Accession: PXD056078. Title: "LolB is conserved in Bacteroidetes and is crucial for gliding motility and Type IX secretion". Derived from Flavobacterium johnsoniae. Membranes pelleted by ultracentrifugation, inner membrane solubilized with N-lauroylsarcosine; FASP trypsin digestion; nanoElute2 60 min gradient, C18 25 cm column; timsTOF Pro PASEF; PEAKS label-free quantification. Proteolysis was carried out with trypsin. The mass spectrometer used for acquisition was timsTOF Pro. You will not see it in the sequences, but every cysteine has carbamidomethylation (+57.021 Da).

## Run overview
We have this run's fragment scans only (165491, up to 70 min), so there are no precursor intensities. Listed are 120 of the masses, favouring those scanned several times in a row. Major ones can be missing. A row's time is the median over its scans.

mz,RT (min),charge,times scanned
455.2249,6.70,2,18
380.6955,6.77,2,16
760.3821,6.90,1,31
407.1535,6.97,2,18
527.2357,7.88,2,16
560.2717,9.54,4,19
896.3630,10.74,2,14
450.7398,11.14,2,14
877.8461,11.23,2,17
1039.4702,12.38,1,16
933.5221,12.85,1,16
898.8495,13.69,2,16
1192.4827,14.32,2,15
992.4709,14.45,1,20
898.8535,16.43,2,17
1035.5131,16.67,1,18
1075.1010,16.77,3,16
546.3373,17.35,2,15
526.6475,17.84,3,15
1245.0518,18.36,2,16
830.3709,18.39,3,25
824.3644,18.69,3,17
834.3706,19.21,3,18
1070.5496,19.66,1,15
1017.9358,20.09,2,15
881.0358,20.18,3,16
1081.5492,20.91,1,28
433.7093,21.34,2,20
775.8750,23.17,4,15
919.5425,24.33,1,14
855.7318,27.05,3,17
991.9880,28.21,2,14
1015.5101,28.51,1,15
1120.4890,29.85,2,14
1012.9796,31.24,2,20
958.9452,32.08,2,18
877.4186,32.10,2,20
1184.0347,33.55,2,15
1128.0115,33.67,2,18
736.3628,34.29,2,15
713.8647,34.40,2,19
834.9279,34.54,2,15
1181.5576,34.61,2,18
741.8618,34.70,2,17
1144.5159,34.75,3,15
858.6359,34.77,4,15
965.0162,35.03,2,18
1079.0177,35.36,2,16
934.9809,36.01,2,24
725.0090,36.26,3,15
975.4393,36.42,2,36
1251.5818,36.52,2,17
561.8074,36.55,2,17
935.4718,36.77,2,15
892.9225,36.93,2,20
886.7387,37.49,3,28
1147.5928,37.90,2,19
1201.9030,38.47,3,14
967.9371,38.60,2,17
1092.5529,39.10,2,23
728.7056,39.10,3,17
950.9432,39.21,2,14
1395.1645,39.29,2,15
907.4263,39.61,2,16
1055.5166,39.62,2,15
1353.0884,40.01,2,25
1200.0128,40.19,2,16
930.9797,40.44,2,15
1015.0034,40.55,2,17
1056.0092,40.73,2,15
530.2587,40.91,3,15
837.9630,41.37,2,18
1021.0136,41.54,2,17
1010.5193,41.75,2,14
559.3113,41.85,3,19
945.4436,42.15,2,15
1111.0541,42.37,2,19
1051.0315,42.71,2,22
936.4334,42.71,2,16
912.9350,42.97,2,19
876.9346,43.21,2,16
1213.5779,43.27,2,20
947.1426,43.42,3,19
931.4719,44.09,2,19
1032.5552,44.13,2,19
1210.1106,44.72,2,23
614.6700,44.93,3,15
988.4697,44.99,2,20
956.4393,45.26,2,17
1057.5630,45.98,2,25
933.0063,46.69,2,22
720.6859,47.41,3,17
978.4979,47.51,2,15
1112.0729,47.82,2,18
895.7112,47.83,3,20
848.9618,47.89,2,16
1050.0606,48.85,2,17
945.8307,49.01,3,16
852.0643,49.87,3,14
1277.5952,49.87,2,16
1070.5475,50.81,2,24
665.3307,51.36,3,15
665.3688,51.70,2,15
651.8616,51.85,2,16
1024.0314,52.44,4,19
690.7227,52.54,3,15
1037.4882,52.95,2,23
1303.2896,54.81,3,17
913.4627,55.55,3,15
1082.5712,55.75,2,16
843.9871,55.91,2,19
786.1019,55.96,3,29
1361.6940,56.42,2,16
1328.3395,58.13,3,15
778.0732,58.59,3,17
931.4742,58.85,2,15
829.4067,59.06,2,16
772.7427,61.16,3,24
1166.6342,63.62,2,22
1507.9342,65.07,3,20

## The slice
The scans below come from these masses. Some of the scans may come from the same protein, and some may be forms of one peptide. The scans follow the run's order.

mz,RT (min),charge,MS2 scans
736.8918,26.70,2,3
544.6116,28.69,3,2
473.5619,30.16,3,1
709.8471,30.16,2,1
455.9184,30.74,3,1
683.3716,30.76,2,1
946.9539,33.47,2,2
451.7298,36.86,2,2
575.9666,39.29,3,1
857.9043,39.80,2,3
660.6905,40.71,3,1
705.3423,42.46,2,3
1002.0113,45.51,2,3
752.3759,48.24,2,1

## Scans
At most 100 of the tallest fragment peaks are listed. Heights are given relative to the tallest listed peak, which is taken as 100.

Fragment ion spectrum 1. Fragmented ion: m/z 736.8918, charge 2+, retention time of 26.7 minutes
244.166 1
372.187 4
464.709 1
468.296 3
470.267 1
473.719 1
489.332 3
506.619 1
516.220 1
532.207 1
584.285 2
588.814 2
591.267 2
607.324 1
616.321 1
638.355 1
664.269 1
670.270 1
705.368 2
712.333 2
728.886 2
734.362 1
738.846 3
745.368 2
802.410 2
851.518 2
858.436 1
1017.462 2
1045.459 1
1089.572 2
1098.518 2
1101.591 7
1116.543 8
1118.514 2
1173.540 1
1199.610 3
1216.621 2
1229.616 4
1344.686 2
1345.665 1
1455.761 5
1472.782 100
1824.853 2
Peak assignments: 244.166 (y2); 1101.591 (y11); 1216.621 (y12); 1344.686 (y13); 372.187 (b3); 712.333 (b7); 473.719 (b9++); 1017.462 (b10); 1116.543 (b11); 1229.616 (b12); 1199.610 (y12-NH3); 464.709 (b9-H2O++); 1098.518 (b11-H2O); 1472.782 (parent)
Best candidate: KQDPDGAYAAVIPK
How sure: 0.99
Close rivals: n/a
Protein: NAD-dependent epimerase/dehydratase (Fjoh_0359, A5FN21)

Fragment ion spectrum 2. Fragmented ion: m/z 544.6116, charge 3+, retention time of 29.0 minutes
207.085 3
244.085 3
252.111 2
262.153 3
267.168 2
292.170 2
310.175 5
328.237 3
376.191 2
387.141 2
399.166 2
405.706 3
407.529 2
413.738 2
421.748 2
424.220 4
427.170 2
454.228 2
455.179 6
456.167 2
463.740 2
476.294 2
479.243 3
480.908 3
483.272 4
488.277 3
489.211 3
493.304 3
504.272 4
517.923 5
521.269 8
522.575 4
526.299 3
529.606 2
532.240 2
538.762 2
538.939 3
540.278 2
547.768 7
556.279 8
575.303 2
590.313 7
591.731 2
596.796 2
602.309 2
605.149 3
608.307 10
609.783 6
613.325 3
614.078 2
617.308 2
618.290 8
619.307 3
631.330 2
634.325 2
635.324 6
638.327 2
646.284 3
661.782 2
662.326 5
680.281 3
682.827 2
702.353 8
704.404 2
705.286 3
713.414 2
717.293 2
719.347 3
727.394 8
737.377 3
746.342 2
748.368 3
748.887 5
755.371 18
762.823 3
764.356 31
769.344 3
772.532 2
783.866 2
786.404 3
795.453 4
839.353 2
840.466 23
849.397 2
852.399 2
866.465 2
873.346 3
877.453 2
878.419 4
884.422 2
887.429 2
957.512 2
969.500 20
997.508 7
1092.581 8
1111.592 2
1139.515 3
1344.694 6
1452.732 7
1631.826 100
Peak assignments: 310.175 (y2); 424.220 (y3); 521.269 (y4); 635.324 (y5); 764.356 (y6); 877.453 (y7); 1139.515 (y9); 634.325 (y10++); 252.111 (b2); 608.307 (b5); 755.371 (b6); 997.508 (b8); 556.279 (b9++); 618.290 (y5-NH3); 746.342 (y6-H2O); 590.313 (b5-H2O); 737.377 (b6-H2O); 547.768 (b9-NH3++); 538.939 (parent-NH3+++); 454.228 (internal-IENP); 489.211 (internal-NPNY)
Best candidate: HNLKDFIENPNYK
How sure: 0.99
Close rivals: n/a
Protein: NAD-dependent epimerase/dehydratase (Fjoh_0359, A5FN21)

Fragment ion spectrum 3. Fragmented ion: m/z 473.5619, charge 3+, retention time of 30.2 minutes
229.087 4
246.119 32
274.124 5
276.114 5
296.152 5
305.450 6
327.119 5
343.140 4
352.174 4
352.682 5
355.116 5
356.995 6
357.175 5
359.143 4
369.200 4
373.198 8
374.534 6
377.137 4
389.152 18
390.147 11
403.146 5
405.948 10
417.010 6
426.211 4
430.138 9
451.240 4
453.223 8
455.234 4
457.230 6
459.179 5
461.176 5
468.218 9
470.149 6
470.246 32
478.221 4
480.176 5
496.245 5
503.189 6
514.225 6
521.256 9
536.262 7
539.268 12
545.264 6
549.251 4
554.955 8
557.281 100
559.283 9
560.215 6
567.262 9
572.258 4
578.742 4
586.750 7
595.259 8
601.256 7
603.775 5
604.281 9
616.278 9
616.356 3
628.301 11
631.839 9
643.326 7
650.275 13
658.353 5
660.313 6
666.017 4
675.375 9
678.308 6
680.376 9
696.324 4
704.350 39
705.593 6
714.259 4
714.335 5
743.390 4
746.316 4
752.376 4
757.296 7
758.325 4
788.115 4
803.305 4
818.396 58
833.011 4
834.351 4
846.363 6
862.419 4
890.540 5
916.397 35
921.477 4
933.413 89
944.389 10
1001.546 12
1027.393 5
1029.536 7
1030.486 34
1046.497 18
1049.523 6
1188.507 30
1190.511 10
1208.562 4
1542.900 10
Peak assignments: 369.200 (y3); 470.246 (y4); 557.281 (y5); 704.350 (y6); 352.682 (y6++); 818.396 (y7); 933.413 (y8); 1046.497 (y9); 603.775 (y10++); 660.313 (y11++); 862.419 (b7); 352.174 (y3-NH3); 453.223 (y4-NH3); 539.268 (y5-H2O); 916.397 (y8-NH3); 1188.507 (y10-H2O); 595.259 (y10-NH3++); 274.124 (internal-IC); 389.152 (internal-CLD)
Best candidate: VICLDNFSTGHR
How sure: 0.90
Close rivals: n/a
Protein: NAD-dependent epimerase/dehydratase (Fjoh_0359, A5FN21)

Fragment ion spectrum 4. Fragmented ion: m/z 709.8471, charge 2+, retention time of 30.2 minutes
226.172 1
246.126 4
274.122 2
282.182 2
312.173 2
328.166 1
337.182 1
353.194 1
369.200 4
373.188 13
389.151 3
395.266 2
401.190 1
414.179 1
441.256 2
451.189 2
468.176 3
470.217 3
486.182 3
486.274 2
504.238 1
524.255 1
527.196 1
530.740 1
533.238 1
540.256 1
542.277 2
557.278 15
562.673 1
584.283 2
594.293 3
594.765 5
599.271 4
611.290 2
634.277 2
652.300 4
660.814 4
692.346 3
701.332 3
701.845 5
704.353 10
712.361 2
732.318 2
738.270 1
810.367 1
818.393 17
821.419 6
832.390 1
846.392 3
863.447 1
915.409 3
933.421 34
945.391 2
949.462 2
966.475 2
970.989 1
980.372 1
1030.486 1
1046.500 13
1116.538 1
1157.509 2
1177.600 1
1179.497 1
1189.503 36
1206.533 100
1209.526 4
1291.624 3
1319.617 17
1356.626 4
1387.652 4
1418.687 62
Same neutral mass as scan 3, at another charge and at about the same time. The peaks in common include scan 3's y3, y5, y6, y7, y8 and y9.
Peak assignments: 312.173 (y2); 369.200 (y3); 557.278 (y5); 704.353 (y6); 818.393 (y7); 933.421 (y8); 1046.500 (y9); 1206.533 (y10); 1319.617 (y11); 373.188 (b3); 486.274 (b4); 540.256 (y5-NH3); 401.190 (y7-NH3++); 915.409 (y8-H2O); 1189.503 (y10-NH3); 594.765 (y10-H2O++); 701.332 (parent-NH3++); 1418.687 (parent); 246.126 (internal-IC-CO); 274.122 (internal-IC); 389.151 (internal-CLD)
Best candidate: VICLDNFSTGHR
How sure: 0.99
Close rivals: n/a
Protein: NAD-dependent epimerase/dehydratase (Fjoh_0359, A5FN21)

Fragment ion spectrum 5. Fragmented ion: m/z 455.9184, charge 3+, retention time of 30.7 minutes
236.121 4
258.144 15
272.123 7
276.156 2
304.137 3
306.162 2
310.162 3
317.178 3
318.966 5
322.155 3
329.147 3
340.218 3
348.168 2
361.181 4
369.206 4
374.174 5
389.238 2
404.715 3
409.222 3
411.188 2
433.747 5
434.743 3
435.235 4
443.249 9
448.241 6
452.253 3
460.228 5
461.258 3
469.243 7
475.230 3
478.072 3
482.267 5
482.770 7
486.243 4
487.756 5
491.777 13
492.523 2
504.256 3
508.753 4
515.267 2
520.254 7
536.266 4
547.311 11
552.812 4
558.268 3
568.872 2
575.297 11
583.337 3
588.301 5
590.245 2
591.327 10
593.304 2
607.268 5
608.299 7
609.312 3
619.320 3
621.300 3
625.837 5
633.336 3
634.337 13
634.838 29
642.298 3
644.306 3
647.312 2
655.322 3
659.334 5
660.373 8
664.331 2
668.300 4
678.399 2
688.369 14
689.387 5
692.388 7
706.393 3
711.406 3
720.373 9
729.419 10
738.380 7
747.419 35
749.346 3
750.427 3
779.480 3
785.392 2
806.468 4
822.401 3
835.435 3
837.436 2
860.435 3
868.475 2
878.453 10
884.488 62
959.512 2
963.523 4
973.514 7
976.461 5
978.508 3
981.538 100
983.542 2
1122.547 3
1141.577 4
Peak assignments: 276.156 (y2); 389.238 (y3); 547.311 (y5); 747.419 (y7); 884.488 (y8); 981.538 (y9); 272.123 (b3); 482.267 (b5); 619.320 (b6); 310.162 (b6++); 258.144 (y2-H2O); 729.419 (y7-H2O); 433.747 (y8-H2O++); 963.523 (y9-H2O); 959.512 (b10-H2O); 591.327 (a6); 409.222 (internal-HSLA); 435.235 (internal-IPHS); 593.304 (internal-PHSLAS)
Best candidate: VGDIPHSLASIEK
How sure: 0.98
Close rivals: n/a
Protein: NAD-dependent epimerase/dehydratase (Fjoh_0359, A5FN21)

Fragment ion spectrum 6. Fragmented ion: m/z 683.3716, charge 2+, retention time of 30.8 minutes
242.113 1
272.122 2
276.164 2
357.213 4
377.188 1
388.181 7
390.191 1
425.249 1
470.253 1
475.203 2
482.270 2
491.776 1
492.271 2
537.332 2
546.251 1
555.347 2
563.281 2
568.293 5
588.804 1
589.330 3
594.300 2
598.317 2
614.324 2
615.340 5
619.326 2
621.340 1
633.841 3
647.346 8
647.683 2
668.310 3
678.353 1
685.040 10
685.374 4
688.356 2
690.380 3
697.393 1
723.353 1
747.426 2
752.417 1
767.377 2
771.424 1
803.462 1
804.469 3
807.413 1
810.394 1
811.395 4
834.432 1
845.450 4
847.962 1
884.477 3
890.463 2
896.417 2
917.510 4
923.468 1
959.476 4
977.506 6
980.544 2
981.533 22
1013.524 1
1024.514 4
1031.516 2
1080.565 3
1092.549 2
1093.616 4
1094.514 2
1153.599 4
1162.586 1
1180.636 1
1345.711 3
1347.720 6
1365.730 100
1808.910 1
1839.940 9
Same neutral mass as scan 5, in a different charge state and at about the same time. The peaks in common include scan 5's b3, b5, b6, y7, y8 and y9.
Peak assignments: 747.426 (y7); 884.477 (y8); 981.533 (y9); 633.841 (y12++); 272.122 (b3); 482.270 (b5); 619.326 (b6); 890.463 (b9); 977.506 (b10); 959.476 (b10-H2O); 1365.730 (parent)
Best candidate: VGDIPHSLASIEK
How sure: 0.99
Close rivals: n/a
Protein: NAD-dependent epimerase/dehydratase (Fjoh_0359, A5FN21)

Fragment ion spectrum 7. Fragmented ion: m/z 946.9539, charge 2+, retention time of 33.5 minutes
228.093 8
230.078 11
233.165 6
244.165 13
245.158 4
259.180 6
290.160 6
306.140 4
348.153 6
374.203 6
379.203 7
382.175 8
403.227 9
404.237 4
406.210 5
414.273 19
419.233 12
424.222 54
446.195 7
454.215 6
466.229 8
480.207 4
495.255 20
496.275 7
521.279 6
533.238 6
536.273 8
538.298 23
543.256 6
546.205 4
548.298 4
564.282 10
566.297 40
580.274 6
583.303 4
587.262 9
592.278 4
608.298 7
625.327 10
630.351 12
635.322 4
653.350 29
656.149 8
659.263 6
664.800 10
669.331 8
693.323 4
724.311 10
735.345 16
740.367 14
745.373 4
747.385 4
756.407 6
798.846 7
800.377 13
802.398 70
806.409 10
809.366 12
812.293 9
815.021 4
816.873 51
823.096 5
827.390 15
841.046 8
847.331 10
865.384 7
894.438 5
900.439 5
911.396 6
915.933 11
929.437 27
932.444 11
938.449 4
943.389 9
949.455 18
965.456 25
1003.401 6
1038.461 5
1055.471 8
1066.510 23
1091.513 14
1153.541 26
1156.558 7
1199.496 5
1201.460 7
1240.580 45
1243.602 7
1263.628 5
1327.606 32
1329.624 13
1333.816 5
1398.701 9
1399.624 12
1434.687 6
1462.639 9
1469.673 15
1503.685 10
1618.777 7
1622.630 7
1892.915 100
Peak assignments: 244.165 (y2); 414.273 (y4); 630.351 (y6); 745.373 (y7); 802.398 (y8); 965.456 (y9); 1066.510 (y10); 1153.541 (y11); 1240.580 (y12); 1327.606 (y13); 1469.673 (y15); 735.345 (y15++); 816.873 (y16++); 424.222 (b3); 495.255 (b4); 566.297 (b5); 740.367 (b7); 827.390 (b8); 1091.513 (b10); 406.210 (b3-H2O); 635.322 (b6-H2O); 233.165 (a2); 938.449 (parent-NH3++); 419.233 (internal-IYAA)
Best candidate: FIYAASSSTYGDSEGLPK
How sure: 0.99
Close rivals: n/a
Protein: NAD-dependent epimerase/dehydratase (Fjoh_0359, A5FN21)

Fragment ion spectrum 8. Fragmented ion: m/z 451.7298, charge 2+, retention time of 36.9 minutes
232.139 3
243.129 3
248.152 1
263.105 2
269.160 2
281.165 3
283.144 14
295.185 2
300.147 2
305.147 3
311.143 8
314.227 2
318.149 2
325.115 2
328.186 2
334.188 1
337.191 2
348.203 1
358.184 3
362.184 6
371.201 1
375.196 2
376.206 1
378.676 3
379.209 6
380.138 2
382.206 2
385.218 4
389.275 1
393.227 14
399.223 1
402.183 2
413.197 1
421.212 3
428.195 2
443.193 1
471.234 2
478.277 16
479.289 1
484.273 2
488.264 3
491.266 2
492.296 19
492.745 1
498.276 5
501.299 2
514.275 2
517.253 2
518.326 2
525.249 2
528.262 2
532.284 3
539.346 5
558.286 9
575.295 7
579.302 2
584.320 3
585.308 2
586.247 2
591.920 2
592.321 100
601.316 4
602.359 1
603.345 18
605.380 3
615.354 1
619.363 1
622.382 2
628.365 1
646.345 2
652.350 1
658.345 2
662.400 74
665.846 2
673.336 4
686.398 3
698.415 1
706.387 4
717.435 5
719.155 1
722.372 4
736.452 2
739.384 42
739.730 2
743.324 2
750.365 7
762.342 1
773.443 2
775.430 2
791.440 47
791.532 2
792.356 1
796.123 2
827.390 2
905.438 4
Peak assignments: 232.139 (y2); 379.209 (y3); 478.277 (y4); 592.321 (y5); 739.384 (y6); 311.143 (b2); 362.184 (y3-NH3); 575.295 (y5-NH3); 722.372 (y6-NH3); 283.144 (a2)
Best candidate: YFNVFGR
How sure: 0.99
Close rivals: n/a
Protein: NAD-dependent epimerase/dehydratase (Fjoh_0359, A5FN21)

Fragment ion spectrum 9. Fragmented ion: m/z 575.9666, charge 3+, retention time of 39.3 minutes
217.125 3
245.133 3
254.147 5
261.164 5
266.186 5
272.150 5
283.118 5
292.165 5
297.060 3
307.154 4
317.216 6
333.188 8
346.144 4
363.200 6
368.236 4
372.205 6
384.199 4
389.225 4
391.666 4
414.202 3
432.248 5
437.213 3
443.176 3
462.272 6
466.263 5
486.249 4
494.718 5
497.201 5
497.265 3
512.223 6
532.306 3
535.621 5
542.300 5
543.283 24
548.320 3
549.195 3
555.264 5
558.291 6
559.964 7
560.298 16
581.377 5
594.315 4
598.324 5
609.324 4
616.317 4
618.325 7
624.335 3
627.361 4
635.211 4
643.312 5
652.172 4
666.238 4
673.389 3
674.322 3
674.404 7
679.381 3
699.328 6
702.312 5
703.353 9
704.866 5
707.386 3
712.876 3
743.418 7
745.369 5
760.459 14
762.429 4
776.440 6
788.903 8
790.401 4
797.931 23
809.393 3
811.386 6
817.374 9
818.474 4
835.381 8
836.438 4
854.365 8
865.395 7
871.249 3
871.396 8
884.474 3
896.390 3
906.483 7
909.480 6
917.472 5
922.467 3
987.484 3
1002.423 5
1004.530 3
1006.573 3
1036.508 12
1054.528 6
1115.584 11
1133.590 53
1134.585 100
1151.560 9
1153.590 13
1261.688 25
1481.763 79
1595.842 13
Peak assignments: 317.216 (y3); 432.248 (y4); 560.298 (y5); 673.389 (y6); 1133.590 (y10); 1261.688 (y11); 712.876 (y12++); 1481.763 (y13); 797.931 (y14++); 245.133 (b2); 790.401 (b14++); 542.300 (y5-H2O); 543.283 (y5-NH3); 372.205 (y7-NH3++); 1115.584 (y10-H2O); 558.291 (y10-H2O++); 414.202 (internal-LQDG); 462.272 (internal-LGYK)
Best candidate: MLGYKPEFSLQDGLK
How sure: 0.99
Close rivals: n/a
Protein: NAD-dependent epimerase/dehydratase (Fjoh_0359, A5FN21)

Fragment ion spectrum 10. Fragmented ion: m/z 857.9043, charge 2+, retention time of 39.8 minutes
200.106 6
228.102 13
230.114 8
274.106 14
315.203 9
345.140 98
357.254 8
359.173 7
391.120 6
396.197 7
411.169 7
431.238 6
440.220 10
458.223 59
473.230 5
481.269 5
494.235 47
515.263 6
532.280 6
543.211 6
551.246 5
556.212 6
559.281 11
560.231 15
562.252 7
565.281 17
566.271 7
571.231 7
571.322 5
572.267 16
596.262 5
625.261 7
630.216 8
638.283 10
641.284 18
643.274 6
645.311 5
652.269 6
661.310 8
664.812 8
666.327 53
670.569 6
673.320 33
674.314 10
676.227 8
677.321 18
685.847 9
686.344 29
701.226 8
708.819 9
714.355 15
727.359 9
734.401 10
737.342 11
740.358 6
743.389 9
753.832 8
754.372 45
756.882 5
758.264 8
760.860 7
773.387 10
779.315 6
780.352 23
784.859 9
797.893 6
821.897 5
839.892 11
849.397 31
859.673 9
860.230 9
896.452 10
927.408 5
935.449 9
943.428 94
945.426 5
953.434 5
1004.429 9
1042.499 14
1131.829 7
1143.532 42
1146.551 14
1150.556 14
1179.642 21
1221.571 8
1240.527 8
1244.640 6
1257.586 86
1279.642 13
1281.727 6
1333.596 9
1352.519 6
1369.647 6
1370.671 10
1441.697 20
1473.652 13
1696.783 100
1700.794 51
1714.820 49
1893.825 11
Peak assignments: 494.235 (y4); 565.281 (y5); 666.327 (y6); 780.352 (y7); 943.428 (y8); 1042.499 (y9); 1143.532 (y10); 1257.586 (y11); 1370.671 (y12); 685.847 (y12++); 1441.697 (y13); 756.882 (y14++); 274.106 (b3); 345.140 (b4); 458.223 (b5); 572.267 (b6); 673.320 (b7); 935.449 (b9); 1150.556 (b11); 1221.571 (b12); 677.321 (y12-NH3++); 440.220 (b5-H2O); 754.372 (b8-H2O); 849.397 (parent-NH3++); 230.114 (internal-SAA)
Best candidate: DSAAINTVYNTAFGDR
How sure: 0.99
Close rivals: n/a
Protein: NAD-dependent epimerase/dehydratase (Fjoh_0359, A5FN21)

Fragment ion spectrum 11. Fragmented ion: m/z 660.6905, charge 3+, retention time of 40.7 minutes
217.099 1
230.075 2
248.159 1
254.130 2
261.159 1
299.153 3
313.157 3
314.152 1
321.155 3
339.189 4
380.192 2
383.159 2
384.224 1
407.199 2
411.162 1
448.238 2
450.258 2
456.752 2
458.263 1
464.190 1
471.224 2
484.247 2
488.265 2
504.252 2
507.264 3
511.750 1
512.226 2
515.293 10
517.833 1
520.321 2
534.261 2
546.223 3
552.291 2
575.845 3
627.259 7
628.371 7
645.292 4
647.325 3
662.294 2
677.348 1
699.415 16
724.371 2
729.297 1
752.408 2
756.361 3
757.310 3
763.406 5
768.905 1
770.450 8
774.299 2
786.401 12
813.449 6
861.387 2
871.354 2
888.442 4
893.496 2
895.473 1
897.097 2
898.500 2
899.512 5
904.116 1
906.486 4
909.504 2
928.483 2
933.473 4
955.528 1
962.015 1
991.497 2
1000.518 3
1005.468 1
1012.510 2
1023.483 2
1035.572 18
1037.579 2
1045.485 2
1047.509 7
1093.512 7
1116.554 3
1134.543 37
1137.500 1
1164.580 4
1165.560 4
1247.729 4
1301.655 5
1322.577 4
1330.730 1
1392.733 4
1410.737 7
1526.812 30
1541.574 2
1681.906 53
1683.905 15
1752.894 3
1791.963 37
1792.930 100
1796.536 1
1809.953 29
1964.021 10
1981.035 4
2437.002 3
Peak assignments: 458.263 (y4); 515.293 (y5); 628.371 (y6); 699.415 (y7); 770.450 (y8); 898.500 (y9); 1035.572 (y10); 1247.729 (y12); 763.406 (y14++); 1681.906 (y16); 1809.953 (y17); 1791.963 (y17-H2O); 1792.930 (y17-NH3); 928.483 (b9-NH3); 384.224 (internal-VQGV)
Best candidate: AVQGVDYVLHQAALGSVPR
How sure: 0.99
Close rivals: n/a
Protein: NAD-dependent epimerase/dehydratase (Fjoh_0359, A5FN21)

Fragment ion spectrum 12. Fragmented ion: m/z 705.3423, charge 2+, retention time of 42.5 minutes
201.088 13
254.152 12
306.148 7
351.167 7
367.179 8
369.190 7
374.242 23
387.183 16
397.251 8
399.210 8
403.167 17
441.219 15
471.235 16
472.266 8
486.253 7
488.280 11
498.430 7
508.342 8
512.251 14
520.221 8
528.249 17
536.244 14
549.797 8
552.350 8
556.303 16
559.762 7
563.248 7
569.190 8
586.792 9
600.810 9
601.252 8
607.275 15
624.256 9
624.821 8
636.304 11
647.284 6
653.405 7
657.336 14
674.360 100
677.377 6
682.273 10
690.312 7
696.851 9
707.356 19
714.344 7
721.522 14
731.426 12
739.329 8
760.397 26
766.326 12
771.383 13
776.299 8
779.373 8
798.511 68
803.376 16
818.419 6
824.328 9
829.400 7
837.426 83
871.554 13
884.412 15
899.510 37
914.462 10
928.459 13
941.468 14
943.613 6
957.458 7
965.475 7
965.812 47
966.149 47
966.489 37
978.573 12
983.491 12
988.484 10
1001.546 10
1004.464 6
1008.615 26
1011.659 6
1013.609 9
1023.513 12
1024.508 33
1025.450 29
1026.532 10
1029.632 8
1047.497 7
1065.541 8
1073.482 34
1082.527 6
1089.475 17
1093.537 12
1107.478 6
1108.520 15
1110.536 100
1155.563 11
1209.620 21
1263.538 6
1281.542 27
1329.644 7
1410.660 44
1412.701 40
Peak assignments: 374.242 (y3); 488.280 (y4); 674.360 (y5); 837.426 (y6); 1023.513 (y7); 512.251 (y7++); 1110.536 (y8); 1209.620 (y9); 201.088 (b2); 387.183 (b4); 657.336 (y5-NH3)
Best candidate: EAVSWYWNNLK
How sure: 0.99
Close rivals: n/a
Protein: NAD-dependent epimerase/dehydratase (Fjoh_0359, A5FN21)

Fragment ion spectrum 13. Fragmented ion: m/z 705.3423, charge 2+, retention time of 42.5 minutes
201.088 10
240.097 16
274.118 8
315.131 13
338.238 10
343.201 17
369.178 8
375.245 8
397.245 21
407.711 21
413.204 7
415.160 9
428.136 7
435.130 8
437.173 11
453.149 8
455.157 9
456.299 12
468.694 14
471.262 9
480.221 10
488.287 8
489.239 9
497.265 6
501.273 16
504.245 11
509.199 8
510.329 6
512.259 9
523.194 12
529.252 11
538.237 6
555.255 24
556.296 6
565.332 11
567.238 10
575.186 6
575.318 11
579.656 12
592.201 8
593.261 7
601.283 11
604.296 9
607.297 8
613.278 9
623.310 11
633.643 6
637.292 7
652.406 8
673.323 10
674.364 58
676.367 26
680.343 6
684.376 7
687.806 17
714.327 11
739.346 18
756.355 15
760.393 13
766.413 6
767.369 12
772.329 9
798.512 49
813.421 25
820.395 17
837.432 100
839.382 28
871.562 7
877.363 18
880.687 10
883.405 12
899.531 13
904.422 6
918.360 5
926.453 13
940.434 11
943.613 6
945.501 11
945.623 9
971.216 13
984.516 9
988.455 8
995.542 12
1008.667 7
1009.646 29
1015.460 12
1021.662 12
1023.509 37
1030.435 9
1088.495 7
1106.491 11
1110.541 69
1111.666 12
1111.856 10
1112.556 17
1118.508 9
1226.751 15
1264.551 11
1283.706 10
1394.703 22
The same precursor as scan 12 and at about the same time. The peaks in common include that scan's b2, y4, y5, y6, y7, y7++ and y8.
Peak assignments: 488.287 (y4); 674.364 (y5); 837.432 (y6); 1023.509 (y7); 512.259 (y7++); 1110.541 (y8); 201.088 (b2); 471.262 (y4-NH3); 820.395 (y6-NH3); 369.178 (b4-H2O); 555.255 (b5-H2O)
Best candidate: EAVSWYWNNLK
How sure: 0.99
Close rivals: n/a
Protein: NAD-dependent epimerase/dehydratase (Fjoh_0359, A5FN21)

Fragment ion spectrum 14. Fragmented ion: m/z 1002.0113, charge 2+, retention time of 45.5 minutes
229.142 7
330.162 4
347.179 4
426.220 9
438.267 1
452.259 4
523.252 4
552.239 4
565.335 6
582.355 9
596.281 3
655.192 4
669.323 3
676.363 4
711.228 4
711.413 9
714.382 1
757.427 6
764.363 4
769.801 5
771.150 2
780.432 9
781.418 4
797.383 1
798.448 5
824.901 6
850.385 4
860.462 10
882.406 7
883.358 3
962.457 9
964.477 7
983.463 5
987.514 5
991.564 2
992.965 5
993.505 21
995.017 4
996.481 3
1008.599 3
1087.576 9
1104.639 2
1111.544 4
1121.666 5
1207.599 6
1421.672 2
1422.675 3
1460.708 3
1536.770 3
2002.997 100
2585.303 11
Peak assignments: 596.281 (y5); 1421.672 (y13); 824.901 (y15++); 582.355 (b5); 711.413 (b6); 798.448 (b7); 1121.666 (b10); 452.259 (b4-NH3); 565.335 (b5-NH3); 780.432 (b7-H2O); 781.418 (b7-NH3); 991.564 (b9-NH3); 1104.639 (b10-NH3); 993.505 (parent-NH3++)
Best candidate: QLINLESPIINGDGNYSR
How sure: 0.45
Close rivals: QLINLESPLINGDGNYSR - 0.45
I/L variants: identical fragment masses.
Protein: NAD-dependent epimerase/dehydratase (Fjoh_0359, A5FN21)

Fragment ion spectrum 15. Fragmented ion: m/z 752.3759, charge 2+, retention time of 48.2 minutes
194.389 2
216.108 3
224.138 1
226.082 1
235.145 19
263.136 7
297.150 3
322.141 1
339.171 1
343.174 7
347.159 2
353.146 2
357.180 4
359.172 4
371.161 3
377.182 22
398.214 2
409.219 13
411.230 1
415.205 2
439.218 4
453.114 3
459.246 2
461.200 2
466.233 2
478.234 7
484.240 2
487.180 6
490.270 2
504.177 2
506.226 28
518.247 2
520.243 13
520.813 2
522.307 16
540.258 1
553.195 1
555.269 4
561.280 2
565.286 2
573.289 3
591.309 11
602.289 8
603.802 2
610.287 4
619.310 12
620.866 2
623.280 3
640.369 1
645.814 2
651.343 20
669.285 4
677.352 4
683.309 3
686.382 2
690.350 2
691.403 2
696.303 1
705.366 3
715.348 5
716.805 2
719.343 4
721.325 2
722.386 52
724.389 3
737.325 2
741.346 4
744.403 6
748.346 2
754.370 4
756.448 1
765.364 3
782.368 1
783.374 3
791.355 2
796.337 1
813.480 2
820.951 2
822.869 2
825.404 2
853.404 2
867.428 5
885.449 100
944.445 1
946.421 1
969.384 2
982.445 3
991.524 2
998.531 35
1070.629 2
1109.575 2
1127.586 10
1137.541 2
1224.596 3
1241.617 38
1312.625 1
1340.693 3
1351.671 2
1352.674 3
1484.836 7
Peak assignments: 409.219 (y3); 522.307 (y4); 651.343 (y5); 722.386 (y6); 885.449 (y7); 998.531 (y8); 1127.586 (y9); 1241.617 (y10); 1340.693 (y11); 263.136 (b2); 377.182 (b3); 506.226 (b4); 619.310 (b5); 782.368 (b6); 853.404 (b7); 982.445 (b8); 705.366 (y6-NH3); 867.428 (y7-H2O); 1109.575 (y9-H2O); 359.172 (b3-H2O); 602.289 (b5-NH3); 1224.596 (b10-H2O); 1312.625 (b11-NH3); 235.145 (a2); 357.180 (internal-NEL); 520.243 (internal-NELY)
Best candidate: YVNELYAEIFSR
How sure: 0.99
Close rivals: n/a
Protein: NAD-dependent epimerase/dehydratase (Fjoh_0359, A5FN21)

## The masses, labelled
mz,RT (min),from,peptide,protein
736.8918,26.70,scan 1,KQDPDGAYAAVIPK,NAD-dependent epimerase/dehydratase (A5FN21)
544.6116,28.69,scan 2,HNLKDFIENPNYK,NAD-dependent epimerase/dehydratase (A5FN21)
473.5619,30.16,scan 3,VICLDNFSTGHR,NAD-dependent epimerase/dehydratase (A5FN21)
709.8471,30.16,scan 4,VICLDNFSTGHR,NAD-dependent epimerase/dehydratase (A5FN21)
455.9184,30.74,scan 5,VGDIPHSLASIEK,NAD-dependent epimerase/dehydratase (A5FN21)
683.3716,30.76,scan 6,VGDIPHSLASIEK,NAD-dependent epimerase/dehydratase (A5FN21)
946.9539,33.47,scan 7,FIYAASSSTYGDSEGLPK,NAD-dependent epimerase/dehydratase (A5FN21)
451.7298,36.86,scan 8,YFNVFGR,NAD-dependent epimerase/dehydratase (A5FN21)
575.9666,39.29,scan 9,MLGYKPEFSLQDGLK,NAD-dependent epimerase/dehydratase (A5FN21)
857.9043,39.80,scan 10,DSAAINTVYNTAFGDR,NAD-dependent epimerase/dehydratase (A5FN21)
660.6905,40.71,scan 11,AVQGVDYVLHQAALGSVPR,NAD-dependent epimerase/dehydratase (A5FN21)
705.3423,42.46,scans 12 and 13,EAVSWYWNNLK,NAD-dependent epimerase/dehydratase (A5FN21)
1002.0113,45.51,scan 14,QLINLESPIINGDGNYSR (I or L uncertain),NAD-dependent epimerase/dehydratase (A5FN21)
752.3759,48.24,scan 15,YVNELYAEIFSR,NAD-dependent epimerase/dehydratase (A5FN21)

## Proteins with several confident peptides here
- Scans 1, 2, 3, 4, 5, 6, 7, 8, 9, 10, 11, 12, 13, 14 and 15: 12 peptides of NAD-dependent epimerase/dehydratase (Fjoh_0359, A5FN21). These scans cover residues 33-57, 72-90, 121-138, 155-166, 177-197, 201-218, 238-253, 286-298 and 302-327 of its 327 residues.